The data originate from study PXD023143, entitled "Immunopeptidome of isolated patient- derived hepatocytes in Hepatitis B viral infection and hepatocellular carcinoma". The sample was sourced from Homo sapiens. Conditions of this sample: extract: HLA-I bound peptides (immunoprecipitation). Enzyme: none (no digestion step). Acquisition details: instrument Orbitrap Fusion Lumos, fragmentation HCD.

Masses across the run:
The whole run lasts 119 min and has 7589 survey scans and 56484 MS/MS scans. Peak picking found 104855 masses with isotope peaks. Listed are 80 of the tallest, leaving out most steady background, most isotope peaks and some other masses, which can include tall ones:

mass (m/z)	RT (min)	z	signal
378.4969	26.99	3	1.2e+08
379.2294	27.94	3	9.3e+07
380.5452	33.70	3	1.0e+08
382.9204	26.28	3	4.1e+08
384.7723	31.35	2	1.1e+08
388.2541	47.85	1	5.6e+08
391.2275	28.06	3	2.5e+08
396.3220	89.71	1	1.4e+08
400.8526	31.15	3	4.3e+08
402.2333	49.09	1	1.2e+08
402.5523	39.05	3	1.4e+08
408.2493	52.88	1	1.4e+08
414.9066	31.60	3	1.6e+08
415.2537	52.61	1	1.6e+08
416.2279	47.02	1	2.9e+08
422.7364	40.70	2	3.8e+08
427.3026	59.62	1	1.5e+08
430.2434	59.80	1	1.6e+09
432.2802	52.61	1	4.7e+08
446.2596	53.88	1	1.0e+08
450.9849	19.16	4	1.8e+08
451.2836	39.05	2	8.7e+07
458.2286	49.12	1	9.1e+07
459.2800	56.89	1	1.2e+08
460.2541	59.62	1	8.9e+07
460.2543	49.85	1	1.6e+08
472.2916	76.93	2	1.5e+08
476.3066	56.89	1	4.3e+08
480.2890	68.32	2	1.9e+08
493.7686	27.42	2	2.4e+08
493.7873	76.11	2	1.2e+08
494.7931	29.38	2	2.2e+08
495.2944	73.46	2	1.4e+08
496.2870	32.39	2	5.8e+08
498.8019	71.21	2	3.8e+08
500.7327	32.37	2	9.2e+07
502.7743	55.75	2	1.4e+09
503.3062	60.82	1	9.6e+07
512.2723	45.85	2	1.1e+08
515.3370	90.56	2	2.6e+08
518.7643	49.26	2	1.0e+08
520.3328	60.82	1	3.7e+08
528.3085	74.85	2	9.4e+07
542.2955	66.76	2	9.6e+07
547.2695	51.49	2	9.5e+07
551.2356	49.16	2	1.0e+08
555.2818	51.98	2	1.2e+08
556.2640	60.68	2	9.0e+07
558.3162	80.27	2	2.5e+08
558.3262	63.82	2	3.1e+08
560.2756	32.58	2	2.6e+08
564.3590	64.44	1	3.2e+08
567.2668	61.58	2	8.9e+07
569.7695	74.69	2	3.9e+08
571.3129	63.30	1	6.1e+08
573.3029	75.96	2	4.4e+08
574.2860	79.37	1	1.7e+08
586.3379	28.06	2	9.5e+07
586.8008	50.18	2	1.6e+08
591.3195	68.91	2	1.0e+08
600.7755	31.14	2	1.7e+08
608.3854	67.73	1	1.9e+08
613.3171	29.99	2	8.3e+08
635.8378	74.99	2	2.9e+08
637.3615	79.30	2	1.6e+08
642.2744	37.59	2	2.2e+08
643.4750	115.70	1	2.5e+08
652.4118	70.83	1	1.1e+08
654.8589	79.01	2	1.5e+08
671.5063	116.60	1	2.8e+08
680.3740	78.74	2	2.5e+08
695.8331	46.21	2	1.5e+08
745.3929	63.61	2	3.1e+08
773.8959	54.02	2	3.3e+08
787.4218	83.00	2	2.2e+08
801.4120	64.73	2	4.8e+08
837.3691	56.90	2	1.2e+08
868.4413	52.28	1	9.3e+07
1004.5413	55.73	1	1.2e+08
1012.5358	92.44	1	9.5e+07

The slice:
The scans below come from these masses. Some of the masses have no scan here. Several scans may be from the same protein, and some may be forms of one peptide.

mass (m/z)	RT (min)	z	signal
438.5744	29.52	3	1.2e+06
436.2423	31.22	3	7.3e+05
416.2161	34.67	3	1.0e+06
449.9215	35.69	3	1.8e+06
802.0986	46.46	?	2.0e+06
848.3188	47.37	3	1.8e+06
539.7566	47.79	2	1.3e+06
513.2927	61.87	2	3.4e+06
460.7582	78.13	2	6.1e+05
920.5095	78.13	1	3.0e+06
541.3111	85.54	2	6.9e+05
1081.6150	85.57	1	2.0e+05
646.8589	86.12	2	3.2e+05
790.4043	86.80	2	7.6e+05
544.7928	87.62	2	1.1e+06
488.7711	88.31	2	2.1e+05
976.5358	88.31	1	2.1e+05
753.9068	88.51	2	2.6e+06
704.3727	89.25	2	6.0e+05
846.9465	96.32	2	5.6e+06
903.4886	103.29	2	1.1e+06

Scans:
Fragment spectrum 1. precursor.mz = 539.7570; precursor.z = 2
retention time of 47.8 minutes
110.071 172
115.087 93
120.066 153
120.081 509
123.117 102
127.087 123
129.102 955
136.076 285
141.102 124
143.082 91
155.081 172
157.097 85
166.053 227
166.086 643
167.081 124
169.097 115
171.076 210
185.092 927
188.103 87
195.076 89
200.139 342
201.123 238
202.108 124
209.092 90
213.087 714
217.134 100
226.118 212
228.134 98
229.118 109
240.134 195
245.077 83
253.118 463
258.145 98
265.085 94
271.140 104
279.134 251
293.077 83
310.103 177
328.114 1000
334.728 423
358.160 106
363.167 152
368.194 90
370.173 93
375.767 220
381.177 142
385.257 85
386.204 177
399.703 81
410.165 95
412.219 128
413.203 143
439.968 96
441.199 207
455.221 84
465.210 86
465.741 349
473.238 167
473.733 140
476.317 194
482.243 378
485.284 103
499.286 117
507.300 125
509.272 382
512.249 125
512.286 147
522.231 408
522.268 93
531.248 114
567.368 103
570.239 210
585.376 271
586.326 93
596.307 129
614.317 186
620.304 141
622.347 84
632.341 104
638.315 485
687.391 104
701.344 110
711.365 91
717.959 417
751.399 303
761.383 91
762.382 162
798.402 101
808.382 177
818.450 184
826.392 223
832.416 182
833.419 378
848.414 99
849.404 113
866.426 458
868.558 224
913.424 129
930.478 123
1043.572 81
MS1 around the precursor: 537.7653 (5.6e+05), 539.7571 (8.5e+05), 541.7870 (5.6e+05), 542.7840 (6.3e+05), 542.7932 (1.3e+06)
Annotation: 120.081 is imm. F | 166.086 is y1+ | 185.092 is a2+ | 195.076 is b2-H2O+ | 201.123 is int. DL-CO | 213.087 is b2+ | 229.118 is int. DL | 240.134 is int. EK-H2O | 253.118 is y2+ | 258.145 is int. EK | 310.103 is b3-H2O+ | 328.114 is b3+ | 358.160 is int. DLE | 363.167 is y3-H2O+ | 368.194 is int. EKQ-H2O | 381.177 is y3+ | 386.204 is int. EKQ | 413.203 is a4+ | 441.199 is b4+ | 473.238 is y8-H2O++ | 473.733 is y8-NH3++ | 482.243 is y8++ | 499.286 is int. LEKQ | 509.272 is y4+ | 531.248 is prec-NH3++ | 570.239 is b5+ | 620.304 is y5-H2O+ | 638.315 is y5+ | 711.365 is int. PDLEKQ | 751.399 is y6+ | 798.402 is a7+ | 808.382 is b7-H2O+ | 826.392 is b7+ | 848.414 is y7-H2O+ | 849.404 is y7-NH3+ | 866.426 is y7+ | 913.424 is b8+
ID: DPDLEKQSF (very high, 99%)
Protein: Exocyst complex component 6 (EXOC6, Q8TAG9)

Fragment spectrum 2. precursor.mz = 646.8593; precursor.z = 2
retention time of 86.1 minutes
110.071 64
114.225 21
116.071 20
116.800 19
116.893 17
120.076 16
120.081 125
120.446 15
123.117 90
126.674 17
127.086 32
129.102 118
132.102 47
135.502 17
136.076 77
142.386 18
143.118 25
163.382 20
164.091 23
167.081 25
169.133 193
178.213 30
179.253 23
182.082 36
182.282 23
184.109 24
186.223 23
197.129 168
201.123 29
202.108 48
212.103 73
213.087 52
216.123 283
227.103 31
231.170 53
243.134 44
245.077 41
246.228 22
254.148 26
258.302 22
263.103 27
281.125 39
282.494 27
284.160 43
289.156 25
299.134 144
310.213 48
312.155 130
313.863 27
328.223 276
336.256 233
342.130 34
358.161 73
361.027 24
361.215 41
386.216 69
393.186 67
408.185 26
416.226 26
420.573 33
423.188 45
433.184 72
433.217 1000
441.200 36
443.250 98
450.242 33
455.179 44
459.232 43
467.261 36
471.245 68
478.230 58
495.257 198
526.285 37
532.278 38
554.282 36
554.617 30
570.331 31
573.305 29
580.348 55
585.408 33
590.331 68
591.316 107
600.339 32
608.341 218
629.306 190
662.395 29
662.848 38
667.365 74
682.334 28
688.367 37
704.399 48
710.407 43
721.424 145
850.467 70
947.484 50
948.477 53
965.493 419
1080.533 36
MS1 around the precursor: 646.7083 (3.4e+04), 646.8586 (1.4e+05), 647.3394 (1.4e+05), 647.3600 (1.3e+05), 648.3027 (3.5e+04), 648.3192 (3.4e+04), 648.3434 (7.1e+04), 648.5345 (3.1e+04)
Annotation: 132.102 is y1+ | 184.109 is a2+ | 212.103 is b2+ | 231.170 is y2+ | 281.125 is b3-H2O+ | 284.160 is int. SPV | 299.134 is b3+ | 310.213 is y3-H2O+ | 312.155 is int. DPV | 328.223 is y3+ | 342.130 is int. EDP | 358.161 is int. LED | 441.200 is int. EDPV | 443.250 is y4+ | 467.261 is a5+ | 471.245 is int. LLED | 478.230 is b5-NH3+ | 495.257 is b5+ | 554.282 is y5-H2O+ | 580.348 is a6+ | 590.331 is b6-H2O+ | 591.316 is b6-NH3+ | 608.341 is b6+ | 667.365 is y6-H2O+ | 704.399 is b7-NH3+ | 721.424 is b7+ | 850.467 is b8+ | 947.484 is b9-H2O+ | 965.493 is b9+
ID: PNSPVLLEDPVL (very high, 99%)
Protein: Aldo-keto reductase family 1 member C4 (AKR1C4, P17516) (or a close relative)

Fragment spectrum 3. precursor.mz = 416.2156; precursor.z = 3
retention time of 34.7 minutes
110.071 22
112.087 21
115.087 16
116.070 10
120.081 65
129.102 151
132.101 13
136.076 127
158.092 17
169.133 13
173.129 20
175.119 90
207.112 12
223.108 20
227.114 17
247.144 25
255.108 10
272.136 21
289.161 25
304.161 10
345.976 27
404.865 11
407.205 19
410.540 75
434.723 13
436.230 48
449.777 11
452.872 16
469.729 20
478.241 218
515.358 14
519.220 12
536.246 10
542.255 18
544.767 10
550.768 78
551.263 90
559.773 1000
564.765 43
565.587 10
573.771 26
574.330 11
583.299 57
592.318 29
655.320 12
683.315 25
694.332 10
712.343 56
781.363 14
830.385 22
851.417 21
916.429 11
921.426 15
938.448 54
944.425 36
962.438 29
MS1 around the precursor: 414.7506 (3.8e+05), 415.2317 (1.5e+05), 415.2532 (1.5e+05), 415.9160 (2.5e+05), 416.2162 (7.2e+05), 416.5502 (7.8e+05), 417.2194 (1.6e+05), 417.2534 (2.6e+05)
Annotation: 112.087 is imm. R-NH3 | 120.081 is imm. F | 136.076 is imm. Y | 158.092 is y1-NH3+ | 175.119 is y1+ | 272.136 is y2-NH3+ | 289.161 is y2+ | 407.205 is int. YSR | 410.540 is prec-NH3+++ | 434.723 is y6++ | 436.230 is y3+ | 469.729 is y7-NH3++ | 478.241 is y7++ | 536.246 is int. YSRE | 550.768 is y8-H2O++ | 551.263 is y8-NH3++ | 559.773 is y8++ | 583.299 is y4+ | 694.332 is y5-H2O+ | 712.343 is y5+ | 851.417 is y6-NH3+ | 938.448 is y7-NH3+
ID: KYSREFFNR (very high, 99%)
Protein: SRSF protein kinase 2 (SRPK2, P78362)

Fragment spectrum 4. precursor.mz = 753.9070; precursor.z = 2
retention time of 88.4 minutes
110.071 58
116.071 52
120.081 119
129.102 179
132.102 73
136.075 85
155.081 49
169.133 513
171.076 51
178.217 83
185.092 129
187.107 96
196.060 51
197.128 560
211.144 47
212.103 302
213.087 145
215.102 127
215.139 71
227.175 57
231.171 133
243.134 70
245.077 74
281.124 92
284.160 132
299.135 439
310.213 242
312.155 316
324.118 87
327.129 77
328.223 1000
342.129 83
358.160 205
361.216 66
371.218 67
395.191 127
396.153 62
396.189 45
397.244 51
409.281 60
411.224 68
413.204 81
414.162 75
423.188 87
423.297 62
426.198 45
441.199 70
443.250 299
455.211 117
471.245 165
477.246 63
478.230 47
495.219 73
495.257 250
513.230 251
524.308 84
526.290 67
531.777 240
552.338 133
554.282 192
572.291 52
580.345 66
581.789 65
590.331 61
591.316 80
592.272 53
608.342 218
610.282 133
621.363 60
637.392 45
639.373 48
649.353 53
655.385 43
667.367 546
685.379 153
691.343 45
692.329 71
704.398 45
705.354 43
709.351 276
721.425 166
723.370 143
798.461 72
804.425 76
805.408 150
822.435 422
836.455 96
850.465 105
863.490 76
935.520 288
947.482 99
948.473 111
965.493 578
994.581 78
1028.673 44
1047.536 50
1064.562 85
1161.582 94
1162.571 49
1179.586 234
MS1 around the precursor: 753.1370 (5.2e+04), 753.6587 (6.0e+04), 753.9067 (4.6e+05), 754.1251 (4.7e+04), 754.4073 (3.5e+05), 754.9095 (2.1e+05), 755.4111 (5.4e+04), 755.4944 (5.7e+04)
Relative to scan 2, this peptide measures about 214.10 Da heavier. The peaks in common include that scan's y1+, y2+, y3+ and y4+. Moved by the same mass: that scan's b2+ to 426.198 (b4+ here), b3+ to 513.230 (b5+ here), b5+ to 709.351 (b7+ here), b6+ to 822.435 (b8+ here), b7+ to 935.520 (b9+ here).
Annotation: 132.102 is y1+ | 169.133 is int. PV-CO | 185.092 is int. SP | 187.107 is a2+ | 197.128 is int. PV | 212.103 is int. PN | 213.087 is int. DP | 215.102 is b2+ | 215.139 is int. LE-CO | 227.175 is int. LL | 231.171 is y2+ | 243.134 is int. LE | 245.077 is int. ED | 281.124 is int. PNS-H2O | 284.160 is a3+ | 299.135 is int. PNS | 310.213 is y3-H2O+ | 312.155 is b3+ | 324.118 is int. EDP-H2O | 327.129 is int. DPN | 328.223 is y3+ | 342.129 is int. EDP | 358.160 is int. LED | 396.189 is int. PNSP | 397.244 is int. SPVL | 414.162 is int. DPNS | 423.297 is int. PVLL | 426.198 is b4+ | 441.199 is int. EDPV | 443.250 is y4+ | 455.211 is int. LEDP | 471.245 is int. LLED | 495.219 is b5-H2O+ | 495.257 is int. PNSPV | 513.230 is b5+ | 552.338 is int. PVLLE | 554.282 is y5-H2O+ | 572.291 is y5+ | 592.272 is b6-H2O+ | 608.342 is int. PNSPVL | 610.282 is b6+ | 667.367 is y6-H2O+ | 685.379 is y6+ | 691.343 is b7-H2O+ | 692.329 is b7-NH3+ | 709.351 is b7+ | 798.461 is y7+ | 804.425 is b8-H2O+ | 805.408 is b8-NH3+ | 822.435 is b8+ | 935.520 is b9+ | 994.581 is y9+ | 1047.536 is b10-NH3+ | 1064.562 is b10+ | 1161.582 is b11-H2O+ | 1162.571 is b11-NH3+ | 1179.586 is b11+
ID: VDPNSPVLLEDPVL (very high, 99%)
Protein: Aldo-keto reductase family 1 member C4 (AKR1C4, P17516) (or a close relative)

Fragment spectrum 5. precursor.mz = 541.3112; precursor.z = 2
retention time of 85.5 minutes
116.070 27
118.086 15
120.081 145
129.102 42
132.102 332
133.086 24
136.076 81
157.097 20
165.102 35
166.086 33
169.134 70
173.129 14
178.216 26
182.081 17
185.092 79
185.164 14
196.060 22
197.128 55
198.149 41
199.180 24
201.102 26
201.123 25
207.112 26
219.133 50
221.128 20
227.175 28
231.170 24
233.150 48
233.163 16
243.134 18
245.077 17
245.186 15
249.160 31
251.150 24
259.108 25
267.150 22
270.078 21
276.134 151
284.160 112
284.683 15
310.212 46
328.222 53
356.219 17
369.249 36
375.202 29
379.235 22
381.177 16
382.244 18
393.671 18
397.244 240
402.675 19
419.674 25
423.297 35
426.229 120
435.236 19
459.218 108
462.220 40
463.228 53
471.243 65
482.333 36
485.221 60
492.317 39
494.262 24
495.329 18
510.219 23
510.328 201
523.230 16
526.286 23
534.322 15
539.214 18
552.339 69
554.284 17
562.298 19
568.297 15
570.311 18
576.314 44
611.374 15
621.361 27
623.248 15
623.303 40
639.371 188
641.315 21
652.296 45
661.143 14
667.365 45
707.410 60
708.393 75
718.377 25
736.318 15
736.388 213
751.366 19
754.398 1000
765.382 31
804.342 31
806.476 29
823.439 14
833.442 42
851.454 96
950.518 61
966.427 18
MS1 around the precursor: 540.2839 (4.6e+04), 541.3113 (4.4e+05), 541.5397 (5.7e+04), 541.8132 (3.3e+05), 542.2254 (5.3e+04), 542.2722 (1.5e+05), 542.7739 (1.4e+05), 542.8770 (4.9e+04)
Against scan 2, the neutral mass is about 211.10 Da lighter. Shared peaks include scan 2's y1+, y2+ and y3+. Moved by the same mass: that scan's b5+ to 284.160 (b3+ here), b6+ to 397.244 (b4+ here), b7+ to 510.328 (b5+ here), b8+ to 639.371 (b6+ here), b9+ to 754.398 (b7+ here).
Annotation: 132.102 is y1+ | 157.097 is a2+ | 169.134 is int. PV-CO | 185.092 is b2+ | 197.128 is int. PV | 199.180 is int. LL-CO | 227.175 is int. LL | 231.170 is y2+ | 243.134 is int. LE | 245.077 is int. ED | 284.160 is b3+ | 310.212 is y3-H2O+ | 328.222 is y3+ | 356.219 is int. LLE | 369.249 is a4+ | 379.235 is b4-H2O+ | 397.244 is b4+ | 423.297 is int. PVLL | 471.243 is int. LLED | 482.333 is a5+ | 492.317 is b5-H2O+ | 510.328 is b5+ | 552.339 is int. PVLLE | 554.284 is y5-H2O+ | 611.374 is a6+ | 621.361 is b6-H2O+ | 639.371 is b6+ | 667.365 is y6-H2O+ | 736.388 is b7-H2O+ | 754.398 is b7+ | 833.442 is b8-H2O+ | 851.454 is b8+ | 950.518 is b9+
ID: SPVLLEDPVL (very high, 99%)
Protein: Aldo-keto reductase family 1 member C4 (AKR1C4, P17516) (or a close relative)

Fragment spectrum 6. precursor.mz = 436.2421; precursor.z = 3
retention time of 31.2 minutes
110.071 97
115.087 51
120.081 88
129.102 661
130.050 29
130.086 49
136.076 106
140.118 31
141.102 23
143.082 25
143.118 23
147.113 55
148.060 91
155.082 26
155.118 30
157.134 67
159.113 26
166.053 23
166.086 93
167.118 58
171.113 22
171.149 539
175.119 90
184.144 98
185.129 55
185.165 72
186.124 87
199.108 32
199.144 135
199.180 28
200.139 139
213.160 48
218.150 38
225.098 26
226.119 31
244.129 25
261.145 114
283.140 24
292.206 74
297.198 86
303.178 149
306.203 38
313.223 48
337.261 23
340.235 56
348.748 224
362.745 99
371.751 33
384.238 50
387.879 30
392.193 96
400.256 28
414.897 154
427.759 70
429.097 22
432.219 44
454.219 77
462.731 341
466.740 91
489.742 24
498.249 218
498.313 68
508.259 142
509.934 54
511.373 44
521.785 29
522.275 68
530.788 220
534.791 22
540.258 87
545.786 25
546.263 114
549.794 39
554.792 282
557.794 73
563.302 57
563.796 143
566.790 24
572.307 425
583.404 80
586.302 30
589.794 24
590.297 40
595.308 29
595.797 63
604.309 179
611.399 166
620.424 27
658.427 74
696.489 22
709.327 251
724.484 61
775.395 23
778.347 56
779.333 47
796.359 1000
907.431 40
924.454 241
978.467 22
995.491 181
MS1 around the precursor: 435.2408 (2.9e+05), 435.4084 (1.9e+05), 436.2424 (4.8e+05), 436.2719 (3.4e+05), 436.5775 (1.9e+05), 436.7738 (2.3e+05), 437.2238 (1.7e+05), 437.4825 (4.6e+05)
Annotation: 136.076 is imm. Y | 157.134 is int. LA-CO | 171.149 is a2+ | 175.119 is y1+ | 185.129 is int. LA | 185.165 is int. VL-CO | 199.144 is b2+ | 200.139 is int. AK | 213.160 is int. VL | 303.178 is y2+ | 313.223 is int. LAK | 400.256 is int. LAKS | 432.219 is y3+ | 454.219 is y7-NH3++ | 462.731 is y7++ | 498.249 is y8++ | 545.786 is y9-H2O++ | 546.263 is y4+ | 554.792 is y9++ | 557.794 is b10-H2O++ | 709.327 is y5+ | 778.347 is y6-H2O+ | 779.333 is y6-NH3+ | 796.359 is y6+ | 907.431 is y7-NH3+ | 924.454 is y7+ | 978.467 is y8-NH3+ | 995.491 is y8+
ID: VVLAKSYNEQR (very high, 99%)
Protein: Aldo-keto reductase family 1 member C4 (AKR1C4, P17516) (or a close relative)

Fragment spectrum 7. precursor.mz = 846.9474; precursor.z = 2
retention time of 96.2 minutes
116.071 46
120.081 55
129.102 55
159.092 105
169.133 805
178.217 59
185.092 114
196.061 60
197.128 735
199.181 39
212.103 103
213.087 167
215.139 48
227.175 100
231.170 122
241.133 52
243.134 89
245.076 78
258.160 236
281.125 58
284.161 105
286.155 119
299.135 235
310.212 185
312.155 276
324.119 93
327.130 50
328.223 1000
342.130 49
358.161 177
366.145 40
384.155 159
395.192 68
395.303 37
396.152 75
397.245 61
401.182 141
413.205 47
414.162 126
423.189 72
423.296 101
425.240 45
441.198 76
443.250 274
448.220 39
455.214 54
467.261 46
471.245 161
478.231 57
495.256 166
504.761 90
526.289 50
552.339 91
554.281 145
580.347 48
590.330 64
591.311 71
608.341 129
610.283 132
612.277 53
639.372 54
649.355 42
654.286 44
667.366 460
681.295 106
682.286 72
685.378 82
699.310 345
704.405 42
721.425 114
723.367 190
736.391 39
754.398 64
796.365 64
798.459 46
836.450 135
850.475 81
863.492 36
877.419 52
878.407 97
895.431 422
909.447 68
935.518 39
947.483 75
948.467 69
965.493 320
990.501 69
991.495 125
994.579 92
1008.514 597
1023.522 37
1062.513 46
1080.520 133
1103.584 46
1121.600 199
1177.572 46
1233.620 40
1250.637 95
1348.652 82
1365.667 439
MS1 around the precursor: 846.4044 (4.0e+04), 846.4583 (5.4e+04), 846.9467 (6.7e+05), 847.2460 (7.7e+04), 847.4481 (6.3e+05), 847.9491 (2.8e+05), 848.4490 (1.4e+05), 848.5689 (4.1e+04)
Relative to scan 4, this peptide measures about 186.08 Da heavier. Recurring here: scan 4's y2+, y3+, y4+, y6+, y7+ and y9+. Shifted by that mass: scan 4's b2+ to 401.182 (b3+ here), b4+ to 612.277 (b5+ here), b5+ to 699.310 (b6+ here), b6+ to 796.365 (b7+ here), b7+ to 895.431 (b8+ here).
Annotation: 159.092 is imm. W | 169.133 is int. PV-CO | 185.092 is int. SP | 197.128 is int. PV | 199.181 is int. LL-CO | 212.103 is int. PN | 213.087 is int. DP | 215.139 is int. LE-CO | 227.175 is int. LL | 231.170 is y2+ | 243.134 is int. LE | 245.076 is int. ED | 258.160 is a2+ | 281.125 is int. PNS-H2O | 284.161 is int. SPV | 286.155 is b2+ | 299.135 is int. PNS | 310.212 is y3-H2O+ | 312.155 is int. VDP | 324.119 is int. EDP-H2O | 327.130 is int. DPN | 328.223 is y3+ | 342.130 is int. EDP | 358.161 is int. LED | 397.245 is int. SPVL | 401.182 is b3+ | 414.162 is int. DPNS | 423.296 is int. PVLL | 425.240 is y4-H2O+ | 441.198 is int. EDPV | 443.250 is y4+ | 455.214 is int. LEDP | 471.245 is int. LLED | 495.256 is int. PNSPV | 552.339 is int. PVLLE | 554.281 is y5-H2O+ | 608.341 is int. PNSPVL | 612.277 is b5+ | 667.366 is y6-H2O+ | 681.295 is b6-H2O+ | 682.286 is b6-NH3+ | 685.378 is y6+ | 699.310 is b6+ | 796.365 is b7+ | 798.459 is y7+ | 877.419 is b8-H2O+ | 878.407 is b8-NH3+ | 895.431 is b8+ | 990.501 is b9-H2O+ | 991.495 is b9-NH3+ | 994.579 is y9+ | 1008.514 is b9+ | 1103.584 is b10-H2O+ | 1121.600 is b10+ | 1233.620 is b11-NH3+ | 1250.637 is b11+ | 1348.652 is b12-NH3+ | 1365.667 is b12+
ID: WVDPNSPVLLEDPVL (very high, 99%)
Protein: Aldo-keto reductase family 1 member C4 (AKR1C4, P17516) (or a close relative)

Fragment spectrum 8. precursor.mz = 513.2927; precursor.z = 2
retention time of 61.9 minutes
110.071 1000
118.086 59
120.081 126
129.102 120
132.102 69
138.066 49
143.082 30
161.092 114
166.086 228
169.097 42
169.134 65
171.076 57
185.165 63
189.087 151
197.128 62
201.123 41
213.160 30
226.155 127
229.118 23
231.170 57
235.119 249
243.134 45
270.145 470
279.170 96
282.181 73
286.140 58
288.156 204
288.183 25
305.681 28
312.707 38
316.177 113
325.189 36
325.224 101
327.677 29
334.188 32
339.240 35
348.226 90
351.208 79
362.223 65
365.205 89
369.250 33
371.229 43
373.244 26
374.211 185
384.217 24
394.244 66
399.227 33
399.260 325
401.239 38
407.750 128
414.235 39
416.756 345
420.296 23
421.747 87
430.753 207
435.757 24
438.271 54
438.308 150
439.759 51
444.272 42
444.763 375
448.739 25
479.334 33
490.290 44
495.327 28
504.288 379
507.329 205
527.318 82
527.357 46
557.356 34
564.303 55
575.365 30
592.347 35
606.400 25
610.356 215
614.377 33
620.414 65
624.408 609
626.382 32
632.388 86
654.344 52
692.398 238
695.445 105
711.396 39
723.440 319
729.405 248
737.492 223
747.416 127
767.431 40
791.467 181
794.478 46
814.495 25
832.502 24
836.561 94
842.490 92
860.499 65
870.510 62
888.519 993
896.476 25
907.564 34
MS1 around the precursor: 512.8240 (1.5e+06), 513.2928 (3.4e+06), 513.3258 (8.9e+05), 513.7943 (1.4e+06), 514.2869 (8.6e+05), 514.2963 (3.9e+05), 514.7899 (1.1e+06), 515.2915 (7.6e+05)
Annotation: 110.071 is imm. H | 120.081 is imm. F | 166.086 is y1+ | 169.134 is int. PV-CO | 197.128 is int. PV | 201.123 is int. DL-CO | 229.118 is int. DL | 235.119 is b2+ | 279.170 is y2+ | 286.140 is int. IGD | 316.177 is b3-H2O+ | 325.224 is int. PVK | 334.188 is b3+ | 365.205 is b7-H2O++ | 374.211 is b7++ | 399.227 is int. IGDL | 414.235 is int. KIGD | 421.747 is b8-H2O++ | 430.753 is b8++ | 435.757 is y8-H2O++ | 438.308 is int. PVKI | 444.272 is b4-H2O+ | 444.763 is y8++ | 495.327 is int. PVKIG | 504.288 is prec-H2O++ | 557.356 is b5-H2O+ | 564.303 is y5+ | 575.365 is b5+ | 610.356 is int. PVKIGD | 614.377 is b6-H2O+ | 632.388 is b6+ | 692.398 is y6+ | 729.405 is b7-H2O+ | 747.416 is b7+ | 791.467 is y7+ | 832.502 is a8+ | 842.490 is b8-H2O+ | 860.499 is b8+ | 870.510 is y8-H2O+ | 888.519 is y8+
ID: HPVKIGDLF (very high, 99%)
Protein: SRSF protein kinase 2 (SRPK2, P78362)
Probable co-eluting peptide: TSVLPKPALV/2 at m/z 512.82, with 118.086 is y1+ | 189.087 is b2+ | 231.170 is y2+ | 288.156 is b3+ | 399.260 is y4+ | 401.239 is b4+ | 527.357 is y5+ | 624.408 is y6+ | 723.440 is b7+ | 737.492 is y7+ | 794.478 is b8+ | 836.561 is y8+ | 907.564 is b9+

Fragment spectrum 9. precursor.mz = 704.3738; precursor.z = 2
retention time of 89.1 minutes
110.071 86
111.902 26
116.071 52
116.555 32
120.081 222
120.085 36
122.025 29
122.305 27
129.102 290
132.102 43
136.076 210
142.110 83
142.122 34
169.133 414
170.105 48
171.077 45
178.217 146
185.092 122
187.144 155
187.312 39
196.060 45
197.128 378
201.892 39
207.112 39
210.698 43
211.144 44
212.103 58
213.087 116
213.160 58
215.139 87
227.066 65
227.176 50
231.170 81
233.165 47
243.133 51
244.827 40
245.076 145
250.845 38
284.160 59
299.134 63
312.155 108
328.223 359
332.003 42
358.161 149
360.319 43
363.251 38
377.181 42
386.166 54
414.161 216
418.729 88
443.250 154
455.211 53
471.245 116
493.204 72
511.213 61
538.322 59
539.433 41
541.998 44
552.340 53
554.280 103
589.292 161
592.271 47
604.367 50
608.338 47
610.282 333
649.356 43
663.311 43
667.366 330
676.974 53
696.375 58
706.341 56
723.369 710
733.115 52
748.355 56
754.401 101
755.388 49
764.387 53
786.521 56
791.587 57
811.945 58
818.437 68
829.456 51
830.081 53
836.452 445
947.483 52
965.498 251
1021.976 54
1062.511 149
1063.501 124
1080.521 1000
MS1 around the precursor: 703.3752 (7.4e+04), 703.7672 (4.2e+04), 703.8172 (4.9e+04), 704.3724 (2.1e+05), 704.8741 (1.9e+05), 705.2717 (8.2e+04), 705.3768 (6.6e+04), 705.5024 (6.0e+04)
Relative to scan 4, this peptide measures about 99.07 Da lighter. Recurring here: scan 4's y1+, y2+, y3+ and y4+. Shifted by that mass: that scan's b3+ to 213.087 (b2+ here), b5+ to 414.161 (b4+ here), b6+ to 511.213 (b5+ here), b7+ to 610.282 (b6+ here), b8+ to 723.369 (b7+ here).
Annotation: 132.102 is y1+ | 169.133 is int. PV-CO | 185.092 is a2+ | 197.128 is int. PV | 212.103 is int. PN | 213.087 is b2+ | 213.160 is y2-H2O+ | 215.139 is int. LE-CO | 227.066 is int. ED-H2O | 227.176 is int. LL | 231.170 is y2+ | 243.133 is int. LE | 245.076 is int. ED | 284.160 is int. SPV | 299.134 is a3+ | 312.155 is int. DPV | 328.223 is y3+ | 358.161 is int. LED | 386.166 is a4+ | 414.161 is b4+ | 443.250 is y4+ | 455.211 is int. LEDP | 471.245 is int. LLED | 493.204 is b5-H2O+ | 511.213 is b5+ | 552.340 is int. PVLLE | 554.280 is y5-H2O+ | 592.271 is b6-H2O+ | 608.338 is int. PNSPVL | 610.282 is b6+ | 667.366 is y6-H2O+ | 706.341 is b7-NH3+ | 723.369 is b7+ | 818.437 is b8-H2O+ | 836.452 is b8+ | 947.483 is b9-H2O+ | 965.498 is b9+ | 1062.511 is b10-H2O+ | 1063.501 is b10-NH3+ | 1080.521 is b10+
ID: DPNSPVLLEDPVL (very high, 98%)
Protein: Aldo-keto reductase family 1 member C4 (AKR1C4, P17516) (or a close relative)

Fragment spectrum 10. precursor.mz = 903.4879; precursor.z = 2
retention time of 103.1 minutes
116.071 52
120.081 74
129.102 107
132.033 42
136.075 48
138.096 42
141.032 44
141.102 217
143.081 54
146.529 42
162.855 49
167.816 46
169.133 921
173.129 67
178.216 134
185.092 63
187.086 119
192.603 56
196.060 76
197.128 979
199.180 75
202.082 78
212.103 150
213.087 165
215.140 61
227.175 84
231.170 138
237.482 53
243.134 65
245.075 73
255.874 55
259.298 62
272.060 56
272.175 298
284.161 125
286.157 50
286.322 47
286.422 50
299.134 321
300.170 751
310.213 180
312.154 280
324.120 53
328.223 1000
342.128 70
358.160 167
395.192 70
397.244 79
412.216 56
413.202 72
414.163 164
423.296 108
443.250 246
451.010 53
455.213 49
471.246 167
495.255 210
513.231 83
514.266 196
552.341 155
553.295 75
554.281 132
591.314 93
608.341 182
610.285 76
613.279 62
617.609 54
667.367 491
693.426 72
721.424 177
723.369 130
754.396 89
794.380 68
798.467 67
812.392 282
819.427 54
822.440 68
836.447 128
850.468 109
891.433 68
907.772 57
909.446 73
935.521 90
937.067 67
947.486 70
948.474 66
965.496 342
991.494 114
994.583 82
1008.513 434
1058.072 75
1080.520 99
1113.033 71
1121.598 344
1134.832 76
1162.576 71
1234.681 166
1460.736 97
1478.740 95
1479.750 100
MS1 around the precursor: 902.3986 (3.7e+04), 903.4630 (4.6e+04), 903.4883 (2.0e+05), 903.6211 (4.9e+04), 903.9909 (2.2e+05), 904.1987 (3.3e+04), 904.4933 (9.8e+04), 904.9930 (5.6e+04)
Compared with scan 7, the neutral mass is about 113.08 Da heavier. Recurring here: that scan's y2+, y3+, y4+, y7+ and y9+. Moved by the same mass: that scan's b3+ to 514.266 (b4+ here), b6+ to 812.392 (b7+ here), b7+ to 909.446 (b8+ here), b8+ to 1008.513 (b9+ here), b9+ to 1121.598 (b10+ here).
Annotation: 231.170 is y2+ | 272.175 is a2+ | 284.161 is int. SPV | 299.134 is int. PNS | 300.170 is b2+ | 310.213 is y3-H2O+ | 312.154 is int. VDP | 324.120 is int. EDP-H2O | 328.223 is y3+ | 342.128 is int. EDP | 358.160 is int. LED | 397.244 is int. SPVL | 414.163 is int. DPNS | 423.296 is int. PVLL | 443.250 is y4+ | 455.213 is int. LEDP | 471.246 is int. LLED | 495.255 is int. PNSPV | 514.266 is b4+ | 552.341 is int. PVLLE | 554.281 is y5-H2O+ | 608.341 is int. PNSPVL | 667.367 is y6-H2O+ | 794.380 is b7-H2O+ | 798.467 is y7+ | 812.392 is b7+ | 891.433 is b8-H2O+ | 909.446 is b8+ | 991.494 is b9-NH3+ | 994.583 is y9+ | 1008.513 is b9+ | 1121.598 is b10+ | 1234.681 is b11+ | 1460.736 is b13-H2O+ | 1478.740 is b13+ | 1479.750 is b13+ isotope
ID: LWVDPNSPVLLEDPVL (very high, 99%)
Protein: Aldo-keto reductase family 1 member C4 (AKR1C4, P17516)

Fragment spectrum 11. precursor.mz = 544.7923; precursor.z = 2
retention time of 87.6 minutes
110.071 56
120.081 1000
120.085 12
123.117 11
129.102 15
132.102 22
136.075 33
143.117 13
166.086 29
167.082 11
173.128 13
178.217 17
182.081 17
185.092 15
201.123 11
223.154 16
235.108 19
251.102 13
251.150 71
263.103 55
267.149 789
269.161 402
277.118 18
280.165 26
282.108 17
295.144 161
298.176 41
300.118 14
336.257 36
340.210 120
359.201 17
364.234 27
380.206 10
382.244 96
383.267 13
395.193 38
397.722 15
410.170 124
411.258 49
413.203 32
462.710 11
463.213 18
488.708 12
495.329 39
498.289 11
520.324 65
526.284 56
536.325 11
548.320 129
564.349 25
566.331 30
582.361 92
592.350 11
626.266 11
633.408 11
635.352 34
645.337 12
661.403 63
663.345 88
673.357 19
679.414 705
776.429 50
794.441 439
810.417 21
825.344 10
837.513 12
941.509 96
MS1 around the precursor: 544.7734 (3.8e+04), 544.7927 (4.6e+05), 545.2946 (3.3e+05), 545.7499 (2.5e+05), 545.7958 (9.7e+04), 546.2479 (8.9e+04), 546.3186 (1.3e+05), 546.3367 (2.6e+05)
Annotation: 110.071 is imm. H | 120.081 is imm. F | 132.102 is y1+ | 167.082 is int. PS-H2O | 173.128 is int. SL-CO | 185.092 is int. PS | 201.123 is int. SL | 235.108 is int. FD-CO | 251.150 is y2-H2O+ | 263.103 is int. FD | 267.149 is a2+ | 269.161 is y2+ | 280.165 is int. PSL-H2O | 282.108 is int. DPS-H2O | 295.144 is b2+ | 298.176 is int. PSL | 300.118 is int. DPS | 340.210 is y6++ | 364.234 is y3-H2O+ | 382.244 is y3+ | 397.722 is y7++ | 410.170 is b3+ | 411.258 is int. PSLL | 413.203 is int. DPSL | 495.329 is y4+ | 548.320 is int. PSLLH | 564.349 is y5-H2O+ | 582.361 is y5+ | 661.403 is y6-H2O+ | 679.414 is y6+ | 776.429 is y7-H2O+ | 794.441 is y7+ | 941.509 is y8+
ID: FFDPSLLHL (very high, 99%)
Protein: GPI-anchor transamidase component PIGS (PIGS, Q96S52)

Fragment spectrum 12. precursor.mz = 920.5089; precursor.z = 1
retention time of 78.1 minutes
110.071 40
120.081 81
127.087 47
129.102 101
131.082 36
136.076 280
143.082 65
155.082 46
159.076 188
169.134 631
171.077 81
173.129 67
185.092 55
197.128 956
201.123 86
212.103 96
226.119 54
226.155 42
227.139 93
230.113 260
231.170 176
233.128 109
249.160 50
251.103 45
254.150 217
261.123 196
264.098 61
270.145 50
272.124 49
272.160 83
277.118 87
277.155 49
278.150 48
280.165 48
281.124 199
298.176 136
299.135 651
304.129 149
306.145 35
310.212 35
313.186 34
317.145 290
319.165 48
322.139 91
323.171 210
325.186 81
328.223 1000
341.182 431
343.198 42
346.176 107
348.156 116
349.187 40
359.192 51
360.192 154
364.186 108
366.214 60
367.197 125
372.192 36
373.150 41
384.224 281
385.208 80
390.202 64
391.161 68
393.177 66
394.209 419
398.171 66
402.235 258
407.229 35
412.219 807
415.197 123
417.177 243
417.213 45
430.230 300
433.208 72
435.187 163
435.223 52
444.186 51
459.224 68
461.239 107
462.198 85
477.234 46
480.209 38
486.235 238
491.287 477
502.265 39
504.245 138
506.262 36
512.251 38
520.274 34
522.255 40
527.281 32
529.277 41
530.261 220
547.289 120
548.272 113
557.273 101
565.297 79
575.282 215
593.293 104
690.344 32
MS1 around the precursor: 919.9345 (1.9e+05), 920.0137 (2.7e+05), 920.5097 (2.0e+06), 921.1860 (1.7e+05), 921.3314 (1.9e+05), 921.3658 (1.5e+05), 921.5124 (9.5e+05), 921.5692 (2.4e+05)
Annotation: 131.082 is a2+ | 136.076 is imm. Y | 159.076 is b2+ | 230.113 is b3+ | 231.170 is y2+ | 254.150 is int. ASL-H2O | 272.160 is int. ASL | 299.135 is b4-H2O+ | 310.212 is y3-H2O+ | 317.145 is b4+ | 328.223 is y3+ | 343.198 is int. AASL | 346.176 is int. SLY-H2O | 360.192 is int. YPV | 364.186 is int. SLY | 402.235 is a5+ | 412.219 is b5-H2O+ | 430.230 is b5+ | 435.223 is int. ASLY | 461.239 is int. SLYP | 491.287 is y4+ | 565.297 is a6+ | 575.282 is b6-H2O+ | 593.293 is b6+ | 690.344 is b7+
ID: SAASLYPVL (very high, 99%)
Protein: GPI-anchor transamidase component PIGS (PIGS, Q96S52)

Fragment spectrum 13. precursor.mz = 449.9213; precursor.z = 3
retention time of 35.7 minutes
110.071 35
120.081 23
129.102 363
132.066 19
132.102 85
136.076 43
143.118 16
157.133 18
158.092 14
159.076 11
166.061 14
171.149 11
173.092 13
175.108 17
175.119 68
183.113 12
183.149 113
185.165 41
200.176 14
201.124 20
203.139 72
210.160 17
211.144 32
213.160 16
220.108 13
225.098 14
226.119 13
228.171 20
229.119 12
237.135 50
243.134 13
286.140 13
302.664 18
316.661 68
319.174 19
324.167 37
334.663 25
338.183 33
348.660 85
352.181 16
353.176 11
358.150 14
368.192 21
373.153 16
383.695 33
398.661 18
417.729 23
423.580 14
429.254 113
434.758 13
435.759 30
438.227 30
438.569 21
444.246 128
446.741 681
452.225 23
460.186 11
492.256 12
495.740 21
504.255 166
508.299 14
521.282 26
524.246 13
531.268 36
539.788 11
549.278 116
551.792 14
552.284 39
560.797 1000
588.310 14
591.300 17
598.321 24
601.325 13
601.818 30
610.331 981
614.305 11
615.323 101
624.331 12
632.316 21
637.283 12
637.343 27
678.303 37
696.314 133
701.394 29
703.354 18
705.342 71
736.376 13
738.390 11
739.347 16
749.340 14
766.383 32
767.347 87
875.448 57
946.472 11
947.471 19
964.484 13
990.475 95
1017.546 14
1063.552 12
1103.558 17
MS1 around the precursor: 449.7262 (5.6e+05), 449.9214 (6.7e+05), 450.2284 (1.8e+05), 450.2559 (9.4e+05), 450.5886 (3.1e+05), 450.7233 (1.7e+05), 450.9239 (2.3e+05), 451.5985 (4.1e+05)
Annotation: 136.076 is imm. Y | 158.092 is y1-NH3+ | 175.119 is y1+ | 185.165 is int. VL-CO | 200.176 is a2+ | 201.124 is int. LD-CO | 210.160 is b2-H2O+ | 211.144 is b2-NH3+ | 213.160 is int. VL | 228.171 is b2+ | 229.119 is int. LD | 286.140 is int. LDG | 338.183 is y2+ | 353.176 is y5-NH3++ | 438.227 is y7-NH3++ | 444.246 is prec-NH3+++ | 446.741 is y7++ | 452.225 is y3+ | 495.740 is y8-NH3++ | 504.255 is y8++ | 551.792 is y9-H2O++ | 552.284 is y9-NH3++ | 560.797 is y9++ | 591.300 is y4-NH3+ | 601.325 is y10-H2O++ | 601.818 is y10-NH3++ | 610.331 is y10++ | 705.342 is y5-NH3+ | 875.448 is y7-NH3+ | 990.475 is y8-NH3+ | 1103.558 is y9-NH3+
ID: KVLDGLNRNYR (very high, 99%)
Protein: Aldo-keto reductase family 1 member C4 (AKR1C4, P17516)
Probable co-eluting peptide: VHSPAGM[Oxidation]AL/2 at m/z 449.73, with 132.102 is y1+ | 203.139 is y2+ | 237.135 is b2+ | 324.167 is b3+ | 492.256 is b5+ | 549.278 is b6+ | 696.314 is b7+ | 767.347 is b8+

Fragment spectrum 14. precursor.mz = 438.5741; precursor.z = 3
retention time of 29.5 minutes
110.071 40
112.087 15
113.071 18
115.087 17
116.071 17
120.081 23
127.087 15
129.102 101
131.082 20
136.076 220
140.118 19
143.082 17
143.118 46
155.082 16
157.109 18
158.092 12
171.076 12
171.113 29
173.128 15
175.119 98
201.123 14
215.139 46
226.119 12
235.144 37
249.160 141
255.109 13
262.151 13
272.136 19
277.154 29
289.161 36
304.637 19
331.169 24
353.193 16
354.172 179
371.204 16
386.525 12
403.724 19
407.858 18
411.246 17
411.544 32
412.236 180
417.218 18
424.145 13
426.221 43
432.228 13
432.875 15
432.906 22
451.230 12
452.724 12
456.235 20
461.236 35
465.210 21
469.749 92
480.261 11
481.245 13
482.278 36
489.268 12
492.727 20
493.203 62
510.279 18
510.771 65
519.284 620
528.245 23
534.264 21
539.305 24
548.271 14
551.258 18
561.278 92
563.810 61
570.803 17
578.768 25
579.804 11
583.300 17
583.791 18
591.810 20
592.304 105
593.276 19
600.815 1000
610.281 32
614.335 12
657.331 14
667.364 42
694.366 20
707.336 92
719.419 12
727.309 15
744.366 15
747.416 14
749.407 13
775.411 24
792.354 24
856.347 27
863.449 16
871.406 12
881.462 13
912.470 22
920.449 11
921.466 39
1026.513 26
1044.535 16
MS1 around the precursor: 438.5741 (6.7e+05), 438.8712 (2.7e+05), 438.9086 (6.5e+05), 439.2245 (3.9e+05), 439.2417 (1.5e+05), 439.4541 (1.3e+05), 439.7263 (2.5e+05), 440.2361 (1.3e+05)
Annotation: 110.071 is imm. H | 112.087 is imm. R-NH3 | 136.076 is imm. Y | 157.109 is y1-H2O+ | 158.092 is y1-NH3+ | 175.119 is y1+ | 249.160 is a2+ | 272.136 is y2-NH3+ | 277.154 is b2+ | 289.161 is y2+ | 371.204 is int. VDR | 403.724 is y6-NH3++ | 412.236 is y6++ | 426.221 is y3+ | 461.236 is y7-NH3++ | 469.749 is y7++ | 510.279 is y8-H2O++ | 510.771 is y8-NH3++ | 519.284 is y8++ | 534.264 is int. YVDR | 539.305 is y4+ | 591.810 is y9-H2O++ | 592.304 is y9-NH3++ | 600.815 is y9++ | 667.364 is y5+ | 747.416 is a6+ | 775.411 is b6+ | 921.466 is y7-NH3+
ID: IYVDRQLHNR (very high, 99%)
Protein: V-type proton ATPase subunit B, brain isoform (ATP6V1B2, P21281) (or a close relative)

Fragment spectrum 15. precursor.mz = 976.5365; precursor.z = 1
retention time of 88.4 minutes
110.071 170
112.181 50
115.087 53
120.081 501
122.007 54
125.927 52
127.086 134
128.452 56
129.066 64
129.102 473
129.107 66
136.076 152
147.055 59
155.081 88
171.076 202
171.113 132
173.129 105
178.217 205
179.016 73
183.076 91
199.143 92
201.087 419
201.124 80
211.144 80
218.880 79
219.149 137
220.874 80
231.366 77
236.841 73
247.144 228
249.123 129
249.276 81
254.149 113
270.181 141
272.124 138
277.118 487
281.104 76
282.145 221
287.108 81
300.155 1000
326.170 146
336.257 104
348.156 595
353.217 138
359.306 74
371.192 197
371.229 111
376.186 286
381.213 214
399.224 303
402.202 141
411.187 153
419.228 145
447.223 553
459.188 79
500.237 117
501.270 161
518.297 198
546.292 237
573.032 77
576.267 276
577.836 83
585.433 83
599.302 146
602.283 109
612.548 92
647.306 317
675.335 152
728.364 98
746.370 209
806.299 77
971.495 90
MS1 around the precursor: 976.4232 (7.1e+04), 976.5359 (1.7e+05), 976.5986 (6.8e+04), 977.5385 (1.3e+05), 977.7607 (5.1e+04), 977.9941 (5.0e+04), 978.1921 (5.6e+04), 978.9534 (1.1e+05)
Annotation: 120.081 is imm. F | 201.087 is b2+ | 270.181 is int. AVV | 300.155 is b3+ | 348.156 is int. FEA | 371.229 is a4+ | 376.186 is int. VFE | 381.213 is b4-H2O+ | 399.224 is b4+ | 447.223 is int. VFEA | 518.297 is a5+ | 546.292 is b5+ | 675.335 is b6+ | 728.364 is b7-H2O+ | 746.370 is b7+
ID: EAVVFEAVL (high, 90%)
Protein: BTB/POZ domain-containing protein 6 (BTBD6, Q96KE9)

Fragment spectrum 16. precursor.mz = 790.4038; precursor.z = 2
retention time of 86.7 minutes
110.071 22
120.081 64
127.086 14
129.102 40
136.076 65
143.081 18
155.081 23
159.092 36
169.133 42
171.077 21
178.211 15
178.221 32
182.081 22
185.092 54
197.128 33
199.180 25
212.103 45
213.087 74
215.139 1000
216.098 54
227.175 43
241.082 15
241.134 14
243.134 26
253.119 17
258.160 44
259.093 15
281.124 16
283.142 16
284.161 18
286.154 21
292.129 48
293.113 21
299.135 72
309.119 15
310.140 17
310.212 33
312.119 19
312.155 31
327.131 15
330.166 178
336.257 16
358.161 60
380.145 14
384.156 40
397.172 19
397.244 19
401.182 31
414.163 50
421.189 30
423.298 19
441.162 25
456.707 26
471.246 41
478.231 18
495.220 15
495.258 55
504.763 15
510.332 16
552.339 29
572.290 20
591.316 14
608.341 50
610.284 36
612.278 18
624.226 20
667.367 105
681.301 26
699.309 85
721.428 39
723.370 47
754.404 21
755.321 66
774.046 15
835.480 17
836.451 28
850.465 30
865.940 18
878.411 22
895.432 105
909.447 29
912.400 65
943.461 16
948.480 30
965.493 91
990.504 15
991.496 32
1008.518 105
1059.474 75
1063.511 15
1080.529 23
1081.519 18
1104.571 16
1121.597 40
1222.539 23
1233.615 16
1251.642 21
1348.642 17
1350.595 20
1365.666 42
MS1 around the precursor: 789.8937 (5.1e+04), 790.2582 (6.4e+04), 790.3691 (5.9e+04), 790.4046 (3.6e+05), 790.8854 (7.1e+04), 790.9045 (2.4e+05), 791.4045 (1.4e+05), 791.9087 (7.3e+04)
Compared with scan 7, the neutral mass is about 113.09 Da lighter. The peaks in common include scan 7's b2+, b3+, b5+, b6+, b8+, b9+, b10+ and b12+. Shifted by that mass: that scan's y3+ to 215.139 (y2+ here), y4+ to 330.166 (y3+ here), y6+ to 572.290 (y5+ here).
Annotation: 159.092 is imm. W | 185.092 is int. SP | 197.128 is y2-H2O+ | 199.180 is int. LL-CO | 212.103 is int. PN | 213.087 is int. DP | 215.139 is y2+ | 227.175 is int. LL | 243.134 is int. LE | 258.160 is a2+ | 281.124 is int. PNS-H2O | 284.161 is int. SPV | 286.154 is b2+ | 299.135 is int. PNS | 310.212 is int. PVL | 312.155 is y3-H2O+ | 327.131 is int. DPN | 330.166 is y3+ | 358.161 is int. LED | 397.244 is int. SPVL | 401.182 is b3+ | 414.163 is int. DPNS | 423.298 is int. PVLL | 471.246 is int. LLED | 495.258 is int. PNSPV | 552.339 is int. PVLLE | 572.290 is y5+ | 608.341 is int. PNSPVL | 612.278 is b5+ | 667.367 is y6-H2O+ | 681.301 is b6-H2O+ | 699.309 is b6+ | 878.411 is b8-NH3+ | 895.432 is b8+ | 990.504 is b9-H2O+ | 991.496 is b9-NH3+ | 1008.518 is b9+ | 1104.571 is b10-NH3+ | 1121.597 is b10+ | 1233.615 is b11-NH3+ | 1348.642 is b12-NH3+ | 1365.666 is b12+
ID: WVDPNSPVLLEDPV (very high, 99%)
Protein: Aldo-keto reductase family 1 member C4 (AKR1C4, P17516) (or a close relative)

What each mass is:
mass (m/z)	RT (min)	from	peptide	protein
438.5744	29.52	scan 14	IYVDRQLHNR	ATP6V1B2 (or a close relative)
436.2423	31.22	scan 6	VVLAKSYNEQR	AKR1C4 (or a close relative)
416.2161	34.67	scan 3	KYSREFFNR	SRPK2
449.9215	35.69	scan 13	KVLDGLNRNYR	AKR1C4
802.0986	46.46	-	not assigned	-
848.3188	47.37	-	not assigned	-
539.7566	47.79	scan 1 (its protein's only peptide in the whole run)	DPDLEKQSF	EXOC6 (rests on one peptide)
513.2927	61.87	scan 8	HPVKIGDLF	SRPK2
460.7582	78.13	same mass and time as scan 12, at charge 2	SAASLYPVL	PIGS
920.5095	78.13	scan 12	SAASLYPVL	PIGS
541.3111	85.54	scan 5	SPVLLEDPVL	AKR1C4 (or a close relative)
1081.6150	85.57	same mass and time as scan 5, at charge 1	SPVLLEDPVL	AKR1C4 (or a close relative)
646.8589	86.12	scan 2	PNSPVLLEDPVL	AKR1C4 (or a close relative)
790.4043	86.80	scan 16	WVDPNSPVLLEDPV	AKR1C4 (or a close relative)
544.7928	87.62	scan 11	FFDPSLLHL	PIGS
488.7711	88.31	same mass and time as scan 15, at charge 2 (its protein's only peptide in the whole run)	EAVVFEAVL	BTBD6 (rests on one peptide)
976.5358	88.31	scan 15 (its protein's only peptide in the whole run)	EAVVFEAVL	BTBD6 (rests on one peptide)
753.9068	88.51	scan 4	VDPNSPVLLEDPVL	AKR1C4 (or a close relative)
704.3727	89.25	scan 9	DPNSPVLLEDPVL	AKR1C4 (or a close relative)
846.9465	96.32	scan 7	WVDPNSPVLLEDPVL	AKR1C4 (or a close relative)
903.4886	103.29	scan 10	LWVDPNSPVLLEDPVL	AKR1C4

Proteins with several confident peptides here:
- Scans 2, 4, 5, 6, 7, 9, 10, 13 and 16: 9 peptides of Aldo-keto reductase family 1 member C4 (AKR1C4, P17516). These scans cover residues 226-241, 266-276 and 294-304 of its 323 residues. 7 of the peptides could also come from a close relative.
- Scans 3 and 8: 2 peptides of SRSF protein kinase 2 (SRPK2, P78362). These scans cover residues 69-77 and 618-626 of its 688 residues.
- Scans 11 and 12: 2 peptides of GPI-anchor transamidase component PIGS (PIGS, Q96S52). These scans cover residues 314-322 and 502-510 of its 555 residues.